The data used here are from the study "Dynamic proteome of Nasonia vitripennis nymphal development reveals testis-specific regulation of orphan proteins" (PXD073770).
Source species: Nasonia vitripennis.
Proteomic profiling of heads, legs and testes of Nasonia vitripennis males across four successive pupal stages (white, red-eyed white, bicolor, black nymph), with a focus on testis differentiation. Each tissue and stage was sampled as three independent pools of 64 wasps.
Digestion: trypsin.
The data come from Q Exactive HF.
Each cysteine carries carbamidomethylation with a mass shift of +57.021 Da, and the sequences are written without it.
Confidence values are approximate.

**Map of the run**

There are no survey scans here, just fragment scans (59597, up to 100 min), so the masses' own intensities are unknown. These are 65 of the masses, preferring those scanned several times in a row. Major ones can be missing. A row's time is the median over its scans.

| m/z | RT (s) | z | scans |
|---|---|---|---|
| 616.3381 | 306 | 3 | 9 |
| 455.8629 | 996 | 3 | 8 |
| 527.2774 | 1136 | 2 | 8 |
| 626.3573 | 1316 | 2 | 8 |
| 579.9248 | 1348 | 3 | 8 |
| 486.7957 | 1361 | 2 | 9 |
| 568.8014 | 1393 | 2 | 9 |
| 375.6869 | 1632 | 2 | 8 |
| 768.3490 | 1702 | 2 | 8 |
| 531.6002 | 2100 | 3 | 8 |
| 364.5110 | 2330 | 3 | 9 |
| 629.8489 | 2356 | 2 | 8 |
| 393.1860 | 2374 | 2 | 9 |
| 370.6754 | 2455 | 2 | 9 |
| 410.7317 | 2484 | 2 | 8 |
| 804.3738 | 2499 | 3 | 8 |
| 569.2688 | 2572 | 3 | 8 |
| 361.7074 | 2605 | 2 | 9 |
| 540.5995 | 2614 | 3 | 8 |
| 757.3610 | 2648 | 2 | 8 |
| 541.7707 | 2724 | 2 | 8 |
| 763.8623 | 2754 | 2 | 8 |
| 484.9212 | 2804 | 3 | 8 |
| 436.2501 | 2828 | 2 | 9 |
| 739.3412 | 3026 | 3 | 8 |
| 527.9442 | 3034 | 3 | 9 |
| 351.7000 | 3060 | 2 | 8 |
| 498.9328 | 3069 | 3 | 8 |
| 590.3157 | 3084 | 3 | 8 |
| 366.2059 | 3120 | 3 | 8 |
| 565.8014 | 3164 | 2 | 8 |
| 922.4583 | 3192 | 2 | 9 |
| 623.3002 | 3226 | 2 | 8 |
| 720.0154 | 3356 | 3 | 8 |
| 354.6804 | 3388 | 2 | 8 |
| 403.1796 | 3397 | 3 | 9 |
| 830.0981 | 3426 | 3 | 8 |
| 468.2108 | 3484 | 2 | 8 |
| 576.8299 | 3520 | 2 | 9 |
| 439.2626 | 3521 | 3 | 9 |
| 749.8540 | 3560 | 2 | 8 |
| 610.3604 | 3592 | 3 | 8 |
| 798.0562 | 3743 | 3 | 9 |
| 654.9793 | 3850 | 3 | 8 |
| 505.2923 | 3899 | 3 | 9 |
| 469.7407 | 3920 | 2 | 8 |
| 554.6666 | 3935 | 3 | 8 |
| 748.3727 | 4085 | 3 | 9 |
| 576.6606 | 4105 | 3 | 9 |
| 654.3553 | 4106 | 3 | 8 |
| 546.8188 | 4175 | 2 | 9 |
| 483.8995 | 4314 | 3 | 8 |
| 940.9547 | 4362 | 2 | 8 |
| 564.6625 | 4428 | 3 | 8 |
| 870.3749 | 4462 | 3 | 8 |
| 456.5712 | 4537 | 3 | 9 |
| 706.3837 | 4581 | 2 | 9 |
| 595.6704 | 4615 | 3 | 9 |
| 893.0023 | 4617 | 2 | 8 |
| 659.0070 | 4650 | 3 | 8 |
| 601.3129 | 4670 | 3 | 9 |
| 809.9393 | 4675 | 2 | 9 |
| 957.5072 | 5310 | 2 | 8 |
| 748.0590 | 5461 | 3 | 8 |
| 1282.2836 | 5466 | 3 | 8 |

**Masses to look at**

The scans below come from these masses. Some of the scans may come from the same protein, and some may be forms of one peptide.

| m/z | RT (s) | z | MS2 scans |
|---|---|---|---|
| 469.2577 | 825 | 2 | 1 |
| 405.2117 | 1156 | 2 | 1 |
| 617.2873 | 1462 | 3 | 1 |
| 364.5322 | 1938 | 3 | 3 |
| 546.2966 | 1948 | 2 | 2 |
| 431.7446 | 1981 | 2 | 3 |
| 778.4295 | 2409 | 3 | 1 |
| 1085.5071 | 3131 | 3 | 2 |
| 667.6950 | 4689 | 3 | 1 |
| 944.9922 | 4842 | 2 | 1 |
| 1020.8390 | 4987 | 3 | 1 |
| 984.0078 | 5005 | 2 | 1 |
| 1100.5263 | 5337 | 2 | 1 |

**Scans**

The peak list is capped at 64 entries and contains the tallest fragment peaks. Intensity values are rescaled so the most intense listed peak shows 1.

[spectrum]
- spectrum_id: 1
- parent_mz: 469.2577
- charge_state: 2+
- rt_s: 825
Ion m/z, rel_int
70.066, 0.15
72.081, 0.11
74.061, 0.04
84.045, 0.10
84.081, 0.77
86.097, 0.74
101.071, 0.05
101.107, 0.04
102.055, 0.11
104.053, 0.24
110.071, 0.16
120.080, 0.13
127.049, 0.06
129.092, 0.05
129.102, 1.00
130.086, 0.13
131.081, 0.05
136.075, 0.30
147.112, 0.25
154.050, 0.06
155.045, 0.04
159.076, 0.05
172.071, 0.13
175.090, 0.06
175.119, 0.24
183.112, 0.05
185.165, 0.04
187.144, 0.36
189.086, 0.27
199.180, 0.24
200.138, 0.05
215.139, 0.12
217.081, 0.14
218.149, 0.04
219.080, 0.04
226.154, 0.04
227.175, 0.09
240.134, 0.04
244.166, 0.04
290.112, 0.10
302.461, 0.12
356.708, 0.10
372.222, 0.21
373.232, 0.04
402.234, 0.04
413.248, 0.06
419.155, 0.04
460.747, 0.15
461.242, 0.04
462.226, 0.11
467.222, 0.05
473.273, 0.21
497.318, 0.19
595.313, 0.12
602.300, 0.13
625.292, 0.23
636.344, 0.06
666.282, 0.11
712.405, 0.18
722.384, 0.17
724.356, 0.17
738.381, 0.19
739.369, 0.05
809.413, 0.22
Peptide matches:
1) KAIYEASR: 99%
Source protein: Class II aldolase/adducin N-terminal domain-containing protein (A0A7M7QTU0)
Peak annotations: 84.05 immonium E-H2O, 84.08 immonium K-NH3, 86.10 immonium L/I, 101.11 a1, 102.06 immonium E, 136.08 immonium Y, 175.12 y1, 183.11 b2-NH3, 200.14 b2, 460.75 precursor-NH3(2+), 462.23 y4, 625.29 y5, 738.38 y6, 809.41 y7

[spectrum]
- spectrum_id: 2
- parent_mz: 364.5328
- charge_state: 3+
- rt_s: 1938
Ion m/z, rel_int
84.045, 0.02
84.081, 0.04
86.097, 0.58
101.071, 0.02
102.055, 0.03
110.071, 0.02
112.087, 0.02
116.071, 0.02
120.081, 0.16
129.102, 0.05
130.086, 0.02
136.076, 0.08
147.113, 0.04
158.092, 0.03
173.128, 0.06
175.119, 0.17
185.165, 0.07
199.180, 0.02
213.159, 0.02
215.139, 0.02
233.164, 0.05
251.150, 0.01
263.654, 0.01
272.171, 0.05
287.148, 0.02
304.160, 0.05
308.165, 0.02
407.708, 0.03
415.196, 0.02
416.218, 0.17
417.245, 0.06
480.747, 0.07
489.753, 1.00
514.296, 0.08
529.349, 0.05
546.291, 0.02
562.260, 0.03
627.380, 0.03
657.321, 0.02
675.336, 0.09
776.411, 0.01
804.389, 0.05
Peptide matches:
1) LFREELER: 99%
Source protein: Class II aldolase/adducin N-terminal domain-containing protein (A0A7M7QTU0)
Peak annotations: 84.05 immonium E-H2O, 86.10 immonium L/I, 102.06 immonium E, 112.09 immonium R-NH3, 120.08 immonium F, 158.09 y1-NH3, 175.12 y1, 233.16 a2, 304.16 y2, 407.71 y6-NH3(2+), 415.20 int. REE, 416.22 y6(2+), 417.25 y3, 480.75 y7-H2O(2+), 489.75 y7(2+), 546.29 y4, 562.26 int. FREE, 657.32 y5-H2O, 675.34 b5

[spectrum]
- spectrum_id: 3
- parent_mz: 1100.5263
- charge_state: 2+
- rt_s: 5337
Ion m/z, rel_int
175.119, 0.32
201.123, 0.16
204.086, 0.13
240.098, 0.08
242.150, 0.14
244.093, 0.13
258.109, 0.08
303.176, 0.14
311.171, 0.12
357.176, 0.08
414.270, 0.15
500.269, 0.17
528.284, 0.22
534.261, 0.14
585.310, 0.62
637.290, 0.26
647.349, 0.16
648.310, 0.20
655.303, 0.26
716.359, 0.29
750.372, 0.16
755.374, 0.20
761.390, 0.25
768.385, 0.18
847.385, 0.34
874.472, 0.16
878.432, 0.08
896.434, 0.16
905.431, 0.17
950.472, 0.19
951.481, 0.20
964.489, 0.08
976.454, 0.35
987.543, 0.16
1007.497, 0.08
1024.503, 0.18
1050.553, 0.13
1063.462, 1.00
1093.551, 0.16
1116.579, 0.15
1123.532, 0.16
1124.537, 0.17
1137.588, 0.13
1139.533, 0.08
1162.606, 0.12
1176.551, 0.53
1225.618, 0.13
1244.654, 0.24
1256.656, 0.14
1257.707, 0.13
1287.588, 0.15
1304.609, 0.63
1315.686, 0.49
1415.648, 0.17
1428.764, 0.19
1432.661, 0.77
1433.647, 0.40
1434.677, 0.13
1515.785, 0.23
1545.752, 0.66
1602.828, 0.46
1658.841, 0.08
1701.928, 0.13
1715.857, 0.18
Peptide matches:
1) DGAGPSGLLQQISEMMGPQGAR: 99%
Source protein: Class II aldolase/adducin N-terminal domain-containing protein (A0A7M7QTU0)
Peak annotations: 175.12 y1, 201.12 int. IS, 242.15 int. LQ, 244.09 b3, 303.18 y3, 528.28 y5, 585.31 y6, 637.29 b8-H2O, 655.30 b8, 716.36 y7, 750.37 b9-H2O, 768.39 b9, 847.39 y8, 878.43 b10-H2O, 896.43 b10, 950.47 y18(2+), 1024.50 b11, 1063.46 y10, 1137.59 b12, 1176.55 y11, 1287.59 y12-NH3, 1304.61 y12, 1415.65 y13-NH3, 1432.66 y13, 1545.75 y14, 1658.84 y15, 1715.86 y16

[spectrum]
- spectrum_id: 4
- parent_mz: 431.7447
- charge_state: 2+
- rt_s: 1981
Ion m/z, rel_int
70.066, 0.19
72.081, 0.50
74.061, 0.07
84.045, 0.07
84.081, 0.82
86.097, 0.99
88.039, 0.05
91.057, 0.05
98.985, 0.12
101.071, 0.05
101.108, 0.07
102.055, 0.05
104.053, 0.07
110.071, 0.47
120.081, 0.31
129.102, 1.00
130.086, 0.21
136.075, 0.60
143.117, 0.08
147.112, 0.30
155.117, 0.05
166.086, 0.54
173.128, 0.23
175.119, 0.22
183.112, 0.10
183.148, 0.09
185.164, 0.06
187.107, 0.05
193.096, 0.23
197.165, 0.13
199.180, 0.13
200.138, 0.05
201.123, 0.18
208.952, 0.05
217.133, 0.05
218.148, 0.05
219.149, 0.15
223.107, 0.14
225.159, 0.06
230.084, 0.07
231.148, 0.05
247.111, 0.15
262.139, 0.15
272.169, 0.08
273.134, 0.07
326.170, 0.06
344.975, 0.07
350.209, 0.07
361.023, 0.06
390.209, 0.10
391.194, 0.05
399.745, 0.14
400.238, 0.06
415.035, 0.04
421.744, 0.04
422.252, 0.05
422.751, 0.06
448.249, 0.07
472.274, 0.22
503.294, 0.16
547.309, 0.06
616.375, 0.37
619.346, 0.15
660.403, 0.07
Peptide matches:
1) VM(+15.99)LLTNR: 98%
Source protein: Class II aldolase/adducin N-terminal domain-containing protein (A0A7M7QTU0)
Peak annotations: 72.08 immonium V, 74.06 immonium T, 86.10 immonium L/I, 104.05 immonium M, 175.12 y1, 183.11 b2-CH4SO, 247.11 b2, 390.21 y3, 399.75 precursor-CH4SO(2+), 503.29 y4, 616.38 y5

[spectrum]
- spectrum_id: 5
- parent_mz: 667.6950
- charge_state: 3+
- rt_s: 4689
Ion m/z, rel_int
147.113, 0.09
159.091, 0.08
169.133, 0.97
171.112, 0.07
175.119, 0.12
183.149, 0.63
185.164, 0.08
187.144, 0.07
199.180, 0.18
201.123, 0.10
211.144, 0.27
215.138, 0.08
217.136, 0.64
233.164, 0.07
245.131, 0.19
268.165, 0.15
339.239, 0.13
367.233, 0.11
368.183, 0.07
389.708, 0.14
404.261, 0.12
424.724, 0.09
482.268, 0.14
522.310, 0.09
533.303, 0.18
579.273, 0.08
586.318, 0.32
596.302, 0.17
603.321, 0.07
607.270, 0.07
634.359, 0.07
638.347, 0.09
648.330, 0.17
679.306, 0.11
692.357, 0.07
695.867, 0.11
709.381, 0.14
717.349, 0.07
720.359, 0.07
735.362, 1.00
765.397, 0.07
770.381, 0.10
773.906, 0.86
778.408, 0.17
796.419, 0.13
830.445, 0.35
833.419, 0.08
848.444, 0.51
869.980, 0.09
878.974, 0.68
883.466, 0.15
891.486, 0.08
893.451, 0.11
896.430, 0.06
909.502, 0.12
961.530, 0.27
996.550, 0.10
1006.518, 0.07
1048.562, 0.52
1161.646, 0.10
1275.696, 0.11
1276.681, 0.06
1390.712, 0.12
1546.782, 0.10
Peptide matches:
1) LMPLGVDNLSLISDETRK: 99%
Source protein: Class II aldolase/adducin N-terminal domain-containing protein (A0A7M7QTU0)
Peak annotations: 147.11 y1, 171.11 int. LG, 183.15 int. PL-CO, 201.12 int. LS, 211.14 int. PL, 217.14 a2, 245.13 b2, 268.17 int. PLG, 367.23 int. PLGV, 368.18 y6(2+), 404.26 y3, 424.72 y7(2+), 533.30 y4, 586.32 y16(3+), 596.30 int. PLGVDN, 638.35 y11(2+), 648.33 y5, 695.87 y12(2+), 717.35 y6-H2O, 735.36 y6, 765.40 y14-NH3(2+), 773.91 y14(2+), 830.45 y15(2+), 848.44 y7, 878.97 y16(2+), 961.53 y8, 1048.56 y9, 1161.65 y10, 1275.70 y11, 1390.71 y12

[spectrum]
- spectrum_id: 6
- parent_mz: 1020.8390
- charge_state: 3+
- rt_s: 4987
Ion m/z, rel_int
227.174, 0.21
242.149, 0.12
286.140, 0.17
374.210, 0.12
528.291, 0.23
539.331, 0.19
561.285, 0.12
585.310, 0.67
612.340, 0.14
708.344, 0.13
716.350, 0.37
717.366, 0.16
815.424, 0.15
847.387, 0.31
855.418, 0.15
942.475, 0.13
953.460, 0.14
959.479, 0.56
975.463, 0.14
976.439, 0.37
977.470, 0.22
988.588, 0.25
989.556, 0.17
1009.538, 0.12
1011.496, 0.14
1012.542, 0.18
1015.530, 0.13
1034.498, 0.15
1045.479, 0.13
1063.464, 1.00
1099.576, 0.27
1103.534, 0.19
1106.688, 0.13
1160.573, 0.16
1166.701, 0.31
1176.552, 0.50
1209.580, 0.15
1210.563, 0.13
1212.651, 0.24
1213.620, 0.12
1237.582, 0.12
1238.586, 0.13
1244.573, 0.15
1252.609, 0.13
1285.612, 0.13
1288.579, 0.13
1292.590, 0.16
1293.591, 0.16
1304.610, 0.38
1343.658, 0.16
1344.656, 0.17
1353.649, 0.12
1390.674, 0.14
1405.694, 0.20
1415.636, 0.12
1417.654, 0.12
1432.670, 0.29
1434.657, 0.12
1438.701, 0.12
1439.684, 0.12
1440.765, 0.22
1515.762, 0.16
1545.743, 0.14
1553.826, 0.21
Peptide matches:
1) IIETQM(+15.99)KDGAGPSGLLQQISEMMGPQGAR as its M+1 isotope: 99%
Source protein: Class II aldolase/adducin N-terminal domain-containing protein (A0A7M7QTU0)
Peak annotations: 227.17 b2, 242.15 int. LQ, 528.29 y5, 585.31 y6, 716.35 y7, 847.39 y8, 942.48 b18(2+), 975.46 b8, 976.44 y9, 1034.50 y21-NH3(2+), 1063.46 y10, 1103.53 b10, 1160.57 b11, 1176.55 y11, 1293.59 y25-NH3(2+), 1304.61 y12, 1343.66 y26-H2O(2+), 1344.66 b13, 1415.64 y13-NH3, 1432.67 y13, 1434.66 b28-NH3(2+), 1545.74 y14

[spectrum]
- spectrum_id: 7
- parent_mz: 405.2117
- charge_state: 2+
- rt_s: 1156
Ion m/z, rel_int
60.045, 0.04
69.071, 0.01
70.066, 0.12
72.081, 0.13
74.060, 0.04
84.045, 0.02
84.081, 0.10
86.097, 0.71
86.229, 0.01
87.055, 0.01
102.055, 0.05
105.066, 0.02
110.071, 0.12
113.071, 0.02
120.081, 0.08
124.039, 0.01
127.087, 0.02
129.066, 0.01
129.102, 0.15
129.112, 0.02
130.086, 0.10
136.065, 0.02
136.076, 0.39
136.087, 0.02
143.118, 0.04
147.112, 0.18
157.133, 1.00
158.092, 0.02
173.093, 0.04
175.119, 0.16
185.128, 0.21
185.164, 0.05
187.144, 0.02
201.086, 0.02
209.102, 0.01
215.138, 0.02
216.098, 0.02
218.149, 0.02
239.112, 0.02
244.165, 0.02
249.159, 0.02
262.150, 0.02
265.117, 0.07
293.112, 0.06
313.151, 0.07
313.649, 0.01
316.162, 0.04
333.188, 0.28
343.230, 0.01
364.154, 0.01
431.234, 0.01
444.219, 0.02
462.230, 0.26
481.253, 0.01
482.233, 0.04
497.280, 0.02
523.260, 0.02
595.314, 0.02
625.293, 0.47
Against scan 1, this peptide measures about 128.09 Da lighter. Shared peaks include that scan's y1, y4 and y5.
Peptide matches:
1) AIYEASR: 75%
2) ALYEASR: 25%
Source protein: Class II aldolase/adducin N-terminal domain-containing protein (A0A7M7QTU0)
Peak annotations under the best match: 60.05 immonium S, 84.05 immonium E-H2O, 86.10 immonium L/I, 102.06 immonium E, 129.11 immonium R, 136.08 immonium Y, 157.13 a2, 158.09 y1-NH3, 173.09 int. EA-CO, 175.12 y1, 185.13 b2, 201.09 int. EA, 262.15 y2, 265.12 int. YE-CO, 293.11 int. YE, 313.15 y5(2+), 316.16 y3-NH3, 333.19 y3, 444.22 y4-H2O, 462.23 y4, 625.29 y5

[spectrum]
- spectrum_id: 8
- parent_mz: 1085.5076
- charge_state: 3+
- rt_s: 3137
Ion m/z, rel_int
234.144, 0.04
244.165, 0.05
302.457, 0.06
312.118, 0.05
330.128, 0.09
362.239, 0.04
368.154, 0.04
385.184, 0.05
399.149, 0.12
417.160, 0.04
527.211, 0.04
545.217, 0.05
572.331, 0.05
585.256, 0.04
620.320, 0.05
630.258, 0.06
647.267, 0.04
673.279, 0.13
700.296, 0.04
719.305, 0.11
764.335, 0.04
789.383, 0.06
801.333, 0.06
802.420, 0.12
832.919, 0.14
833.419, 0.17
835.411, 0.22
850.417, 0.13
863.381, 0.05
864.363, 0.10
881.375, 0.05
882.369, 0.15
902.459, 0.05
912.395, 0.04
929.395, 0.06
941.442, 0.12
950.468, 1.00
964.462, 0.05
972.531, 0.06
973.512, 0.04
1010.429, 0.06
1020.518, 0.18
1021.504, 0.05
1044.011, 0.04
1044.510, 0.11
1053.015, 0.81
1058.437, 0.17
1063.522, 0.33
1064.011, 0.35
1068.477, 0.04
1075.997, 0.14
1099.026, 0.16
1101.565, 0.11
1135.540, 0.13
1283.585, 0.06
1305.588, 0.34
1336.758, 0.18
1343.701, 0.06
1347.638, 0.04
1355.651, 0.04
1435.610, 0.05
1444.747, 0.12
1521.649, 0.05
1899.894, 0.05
Peptide matches:
1) (+42.01)-ADTSQQQQEAPEPPQTNGAVDGLTEEEKSK: 99%
Source protein: Class II aldolase/adducin N-terminal domain-containing protein (A0A7M7QTU0)
Peak annotations: 234.14 y2, 312.12 b3-H2O, 330.13 b3, 362.24 y3, 385.18 int. QQQ, 399.15 b4-H2O, 417.16 b4, 527.21 b5-H2O, 545.22 b5, 620.32 y5, 673.28 b6, 789.38 y15(2+), 801.33 b7, 850.42 y7, 929.40 b8, 950.47 y18(2+), 1020.52 y9, 1058.44 b9, 1063.52 y20(2+), 1099.03 y21(2+), 1135.54 y10, 1355.65 y25(2+), 1435.61 b13-NH3

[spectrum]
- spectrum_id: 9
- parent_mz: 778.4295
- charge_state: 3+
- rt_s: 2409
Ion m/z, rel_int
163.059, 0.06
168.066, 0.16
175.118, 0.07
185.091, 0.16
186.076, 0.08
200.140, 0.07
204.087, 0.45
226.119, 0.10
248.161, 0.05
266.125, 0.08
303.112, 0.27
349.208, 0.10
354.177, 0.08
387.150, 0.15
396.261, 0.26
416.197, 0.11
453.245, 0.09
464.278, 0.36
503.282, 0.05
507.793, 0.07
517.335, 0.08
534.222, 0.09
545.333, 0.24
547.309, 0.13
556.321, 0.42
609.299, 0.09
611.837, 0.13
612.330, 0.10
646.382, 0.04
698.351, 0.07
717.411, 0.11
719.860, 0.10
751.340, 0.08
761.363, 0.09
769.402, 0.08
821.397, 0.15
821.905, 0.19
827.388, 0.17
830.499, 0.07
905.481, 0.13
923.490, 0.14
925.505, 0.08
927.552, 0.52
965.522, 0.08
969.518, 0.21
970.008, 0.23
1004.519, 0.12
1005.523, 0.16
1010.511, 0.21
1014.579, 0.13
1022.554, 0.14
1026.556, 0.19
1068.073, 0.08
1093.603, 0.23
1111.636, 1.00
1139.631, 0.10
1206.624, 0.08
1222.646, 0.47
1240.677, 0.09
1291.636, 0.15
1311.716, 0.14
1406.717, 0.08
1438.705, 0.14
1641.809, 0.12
Peptide matches:
1) KAPVPQQSSVAEPSPLAEKLEK: 99%
Source protein: Class II aldolase/adducin N-terminal domain-containing protein (A0A7M7QTU0)
Peak annotations: 185.09 int. PS, 200.14 b2, 226.12 int. PQ, 354.18 int. PQQ, 396.26 b4, 453.25 b9-H2O(2+), 464.28 y8(2+), 507.79 y9(2+), 517.34 y4, 547.31 b11(2+), 556.32 y10(2+), 612.33 y11-NH3(2+), 646.38 y5, 717.41 y6, 830.50 y7, 905.48 b9-H2O, 923.49 b9, 927.55 y8, 969.52 y18(2+), 1005.52 b10-NH3, 1014.58 y9, 1022.55 b10, 1093.60 b11, 1111.64 y10, 1222.65 b12, 1240.68 y11, 1311.72 y12, 1406.72 b14
Another precursor seems to contribute: CAALLTSHGVPVTTK [z=2] - 248.16 y2, 303.11 b3, 349.21 y3, 416.20 b4, 545.33 y5, 925.51 y9, 1010.51 b10, 1026.56 y10, 1206.62 b12

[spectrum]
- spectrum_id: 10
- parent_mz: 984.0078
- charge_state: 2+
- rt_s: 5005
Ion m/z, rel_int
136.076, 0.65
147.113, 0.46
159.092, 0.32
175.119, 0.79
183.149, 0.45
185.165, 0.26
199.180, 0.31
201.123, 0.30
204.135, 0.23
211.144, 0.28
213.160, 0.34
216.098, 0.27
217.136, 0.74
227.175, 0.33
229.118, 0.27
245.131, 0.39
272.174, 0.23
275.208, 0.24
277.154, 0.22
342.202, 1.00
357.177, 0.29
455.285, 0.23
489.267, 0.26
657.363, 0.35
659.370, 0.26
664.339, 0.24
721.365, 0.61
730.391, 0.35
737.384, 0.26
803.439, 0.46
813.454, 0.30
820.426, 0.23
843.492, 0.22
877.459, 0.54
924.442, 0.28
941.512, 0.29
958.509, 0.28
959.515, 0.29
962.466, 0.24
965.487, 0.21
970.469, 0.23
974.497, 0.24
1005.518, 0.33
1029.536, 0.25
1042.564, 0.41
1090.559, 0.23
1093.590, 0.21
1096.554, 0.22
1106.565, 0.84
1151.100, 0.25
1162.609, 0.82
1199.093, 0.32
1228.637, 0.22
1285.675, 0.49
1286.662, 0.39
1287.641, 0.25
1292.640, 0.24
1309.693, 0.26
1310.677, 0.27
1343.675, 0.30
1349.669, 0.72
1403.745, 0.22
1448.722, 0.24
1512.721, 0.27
Peptide matches:
1) LLDLYGWTQGVGGM(+15.99)ITAR: 99%
Source protein: Class II aldolase/adducin N-terminal domain-containing protein (A0A7M7QTU0)
Peak annotations: 136.08 immonium Y, 159.09 immonium W, 175.12 y1, 199.18 a2, 201.12 int. LD-CO, 227.18 b2, 229.12 int. LD, 277.15 int. LY, 342.20 b3, 455.29 b4, 657.36 b6-H2O, 664.34 y6, 721.37 y7, 813.45 y9-CH4SO, 820.43 y8, 877.46 y9, 941.51 y10-CH4SO, 1005.52 y10, 1042.56 y11-CH4SO, 1090.56 b9, 1106.57 y11, 1228.64 b11-H2O, 1285.68 b12-H2O, 1286.66 b12-NH3, 1292.64 y12, 1343.68 b13-NH3, 1349.67 y13, 1448.72 y14-CH4SO, 1512.72 y14

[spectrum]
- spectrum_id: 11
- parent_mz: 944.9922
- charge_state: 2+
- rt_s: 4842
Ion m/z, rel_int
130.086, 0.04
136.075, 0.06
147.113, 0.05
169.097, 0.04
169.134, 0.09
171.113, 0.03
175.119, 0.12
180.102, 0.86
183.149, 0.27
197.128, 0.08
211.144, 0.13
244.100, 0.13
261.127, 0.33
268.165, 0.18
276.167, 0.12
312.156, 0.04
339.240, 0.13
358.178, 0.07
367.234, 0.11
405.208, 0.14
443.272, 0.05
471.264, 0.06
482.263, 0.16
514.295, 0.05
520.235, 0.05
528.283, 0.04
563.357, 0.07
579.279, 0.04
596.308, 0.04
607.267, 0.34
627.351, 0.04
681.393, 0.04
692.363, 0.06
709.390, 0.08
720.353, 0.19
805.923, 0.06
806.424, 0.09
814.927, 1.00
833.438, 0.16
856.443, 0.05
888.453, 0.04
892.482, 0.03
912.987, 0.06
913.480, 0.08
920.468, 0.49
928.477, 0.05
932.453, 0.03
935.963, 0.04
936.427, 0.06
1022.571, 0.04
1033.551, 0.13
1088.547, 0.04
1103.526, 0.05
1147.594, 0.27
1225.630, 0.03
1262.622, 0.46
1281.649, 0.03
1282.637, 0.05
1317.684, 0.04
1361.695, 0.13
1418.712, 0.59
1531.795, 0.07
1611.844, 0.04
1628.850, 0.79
Peptide matches:
1) LM(+15.99)PLGVDNLSLISDETR: 99%
Source protein: Class II aldolase/adducin N-terminal domain-containing protein (A0A7M7QTU0)
Peak annotations: 171.11 int. LG, 175.12 y1, 183.15 int. PL-CO, 197.13 b2-CH4SO, 211.14 int. PL, 261.13 b2, 268.17 int. PLG, 276.17 y2, 358.18 b3, 367.23 int. PLGV, 405.21 y3, 471.26 b4, 482.26 int. PLGVD, 520.24 y4, 528.28 b5, 563.36 b6-CH4SO, 607.27 y5, 627.35 b6, 720.35 y6, 805.92 y15-H2O(2+), 806.42 y15-H2O(2+) isotope, 814.93 y15(2+), 833.44 y7, 856.44 y16-CH4SO(2+), 888.45 y16(2+), 912.99 precursor-CH4SO(2+), 913.48 precursor-CH4SO(2+) isotope, 920.47 y8, 1033.55 y9, 1147.59 y10, 1262.62 y11, 1361.70 y12, 1418.71 y13, 1531.80 y14, 1628.85 y15

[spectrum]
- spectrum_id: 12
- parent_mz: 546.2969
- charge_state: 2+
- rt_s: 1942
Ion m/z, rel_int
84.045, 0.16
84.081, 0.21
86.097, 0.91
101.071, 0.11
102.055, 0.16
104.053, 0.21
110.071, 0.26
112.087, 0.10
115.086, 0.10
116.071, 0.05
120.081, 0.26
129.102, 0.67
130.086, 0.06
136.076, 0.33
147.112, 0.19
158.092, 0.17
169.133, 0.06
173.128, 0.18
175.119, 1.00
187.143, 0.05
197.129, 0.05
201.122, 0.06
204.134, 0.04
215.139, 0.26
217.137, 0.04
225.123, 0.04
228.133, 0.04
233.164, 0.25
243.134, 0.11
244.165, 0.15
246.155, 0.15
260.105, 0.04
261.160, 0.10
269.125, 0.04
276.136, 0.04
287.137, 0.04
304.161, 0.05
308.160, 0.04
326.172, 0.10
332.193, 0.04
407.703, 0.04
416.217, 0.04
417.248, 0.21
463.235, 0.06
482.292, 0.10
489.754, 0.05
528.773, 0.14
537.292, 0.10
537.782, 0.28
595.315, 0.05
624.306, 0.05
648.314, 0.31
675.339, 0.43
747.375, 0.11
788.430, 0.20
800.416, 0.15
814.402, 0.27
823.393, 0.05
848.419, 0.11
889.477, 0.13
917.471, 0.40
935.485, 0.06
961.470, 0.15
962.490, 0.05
Same neutral mass as scan 2, at another charge and at about the same time. The peaks in common include scan 2's b5, y1, y2, y3, y6(2+) and y7(2+).
Peptide matches:
1) LFREELER: 99%
Source protein: Class II aldolase/adducin N-terminal domain-containing protein (A0A7M7QTU0)
Peak annotations: 84.05 immonium E-H2O, 86.10 immonium L/I, 102.06 immonium E, 112.09 immonium R-NH3, 120.08 immonium F, 158.09 y1-NH3, 175.12 y1, 215.14 int. EL-CO, 225.12 int. EL-H2O, 233.16 a2, 243.13 int. EL, 261.16 b2, 287.14 y2-NH3, 304.16 y2, 407.70 y6-NH3(2+), 416.22 y6(2+), 417.25 y3, 489.75 y7(2+), 537.29 precursor-H2O(2+), 537.78 precursor-NH3(2+), 675.34 b5, 788.43 b6, 814.40 y6-NH3, 889.48 a7, 917.47 b7, 961.47 y7-NH3

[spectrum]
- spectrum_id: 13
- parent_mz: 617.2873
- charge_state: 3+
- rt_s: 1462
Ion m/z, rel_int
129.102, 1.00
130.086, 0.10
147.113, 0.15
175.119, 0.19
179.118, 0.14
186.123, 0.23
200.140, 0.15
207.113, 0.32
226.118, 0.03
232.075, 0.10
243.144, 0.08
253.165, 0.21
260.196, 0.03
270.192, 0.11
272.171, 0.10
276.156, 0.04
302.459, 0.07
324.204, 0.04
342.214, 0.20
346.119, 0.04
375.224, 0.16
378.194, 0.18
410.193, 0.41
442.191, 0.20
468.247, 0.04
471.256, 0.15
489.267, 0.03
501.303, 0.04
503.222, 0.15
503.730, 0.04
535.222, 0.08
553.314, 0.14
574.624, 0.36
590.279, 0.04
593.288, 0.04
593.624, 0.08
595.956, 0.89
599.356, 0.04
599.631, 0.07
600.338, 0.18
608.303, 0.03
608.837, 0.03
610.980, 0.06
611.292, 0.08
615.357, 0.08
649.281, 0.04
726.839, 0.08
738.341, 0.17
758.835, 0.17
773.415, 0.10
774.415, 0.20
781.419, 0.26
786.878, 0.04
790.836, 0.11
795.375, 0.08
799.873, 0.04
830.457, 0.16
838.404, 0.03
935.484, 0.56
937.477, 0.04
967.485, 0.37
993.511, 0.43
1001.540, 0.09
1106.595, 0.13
Peptide matches:
1) IRPADIDADM(+15.99)REM(+15.99)ER: 90%
Source protein: Class II aldolase/adducin N-terminal domain-containing protein (A0A7M7QTU0)
Peak annotations: 175.12 y1, 253.17 b2-NH3, 270.19 b2, 410.19 y6-CH4SO(2+), 442.19 y6(2+), 503.22 y8-CH4SO(2+), 535.22 y8(2+), 553.31 b5, 595.96 precursor-CH4SO(3+), 649.28 y10(2+), 758.84 y13-CH4SO(2+), 781.42 b7, 790.84 y13(2+), 967.49 b9

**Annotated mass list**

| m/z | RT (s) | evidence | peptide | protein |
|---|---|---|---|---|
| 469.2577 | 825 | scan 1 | KAIYEASR | Class II aldolase/adducin N-terminal domain-containing protein (A0A7M7QTU0) |
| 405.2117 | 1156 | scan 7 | AIYEASR (I or L uncertain) | Class II aldolase/adducin N-terminal domain-containing protein (A0A7M7QTU0) |
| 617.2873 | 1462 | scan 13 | IRPADIDADM(+15.99)REM(+15.99)ER | Class II aldolase/adducin N-terminal domain-containing protein (A0A7M7QTU0) |
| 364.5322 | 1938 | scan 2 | LFREELER | Class II aldolase/adducin N-terminal domain-containing protein (A0A7M7QTU0) |
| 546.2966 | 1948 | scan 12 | LFREELER | Class II aldolase/adducin N-terminal domain-containing protein (A0A7M7QTU0) |
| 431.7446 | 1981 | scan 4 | VM(+15.99)LLTNR | Class II aldolase/adducin N-terminal domain-containing protein (A0A7M7QTU0) |
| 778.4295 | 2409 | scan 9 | KAPVPQQSSVAEPSPLAEKLEK | Class II aldolase/adducin N-terminal domain-containing protein (A0A7M7QTU0) |
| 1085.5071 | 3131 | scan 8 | (+42.01)-ADTSQQQQEAPEPPQTNGAVDGLTEEEKSK | Class II aldolase/adducin N-terminal domain-containing protein (A0A7M7QTU0) |
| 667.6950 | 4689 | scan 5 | LMPLGVDNLSLISDETRK | Class II aldolase/adducin N-terminal domain-containing protein (A0A7M7QTU0) |
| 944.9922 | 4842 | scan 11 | LM(+15.99)PLGVDNLSLISDETR | Class II aldolase/adducin N-terminal domain-containing protein (A0A7M7QTU0) |
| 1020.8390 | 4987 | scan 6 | IIETQM(+15.99)KDGAGPSGLLQQISEMMGPQGAR as its M+1 isotope | Class II aldolase/adducin N-terminal domain-containing protein (A0A7M7QTU0) |
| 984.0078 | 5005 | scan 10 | LLDLYGWTQGVGGM(+15.99)ITAR | Class II aldolase/adducin N-terminal domain-containing protein (A0A7M7QTU0) |
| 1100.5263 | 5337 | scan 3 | DGAGPSGLLQQISEMMGPQGAR | Class II aldolase/adducin N-terminal domain-containing protein (A0A7M7QTU0) |

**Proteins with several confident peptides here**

- Scans 1, 2, 3, 4, 5, 6, 7, 8, 9, 10, 11, 12 and 13: 12 peptides of Class II aldolase/adducin N-terminal domain-containing protein (A0A7M7QTU0). These scans cover residues 40-84, 96-132, 175-192, 317-323 and 352-398 of its 828 residues.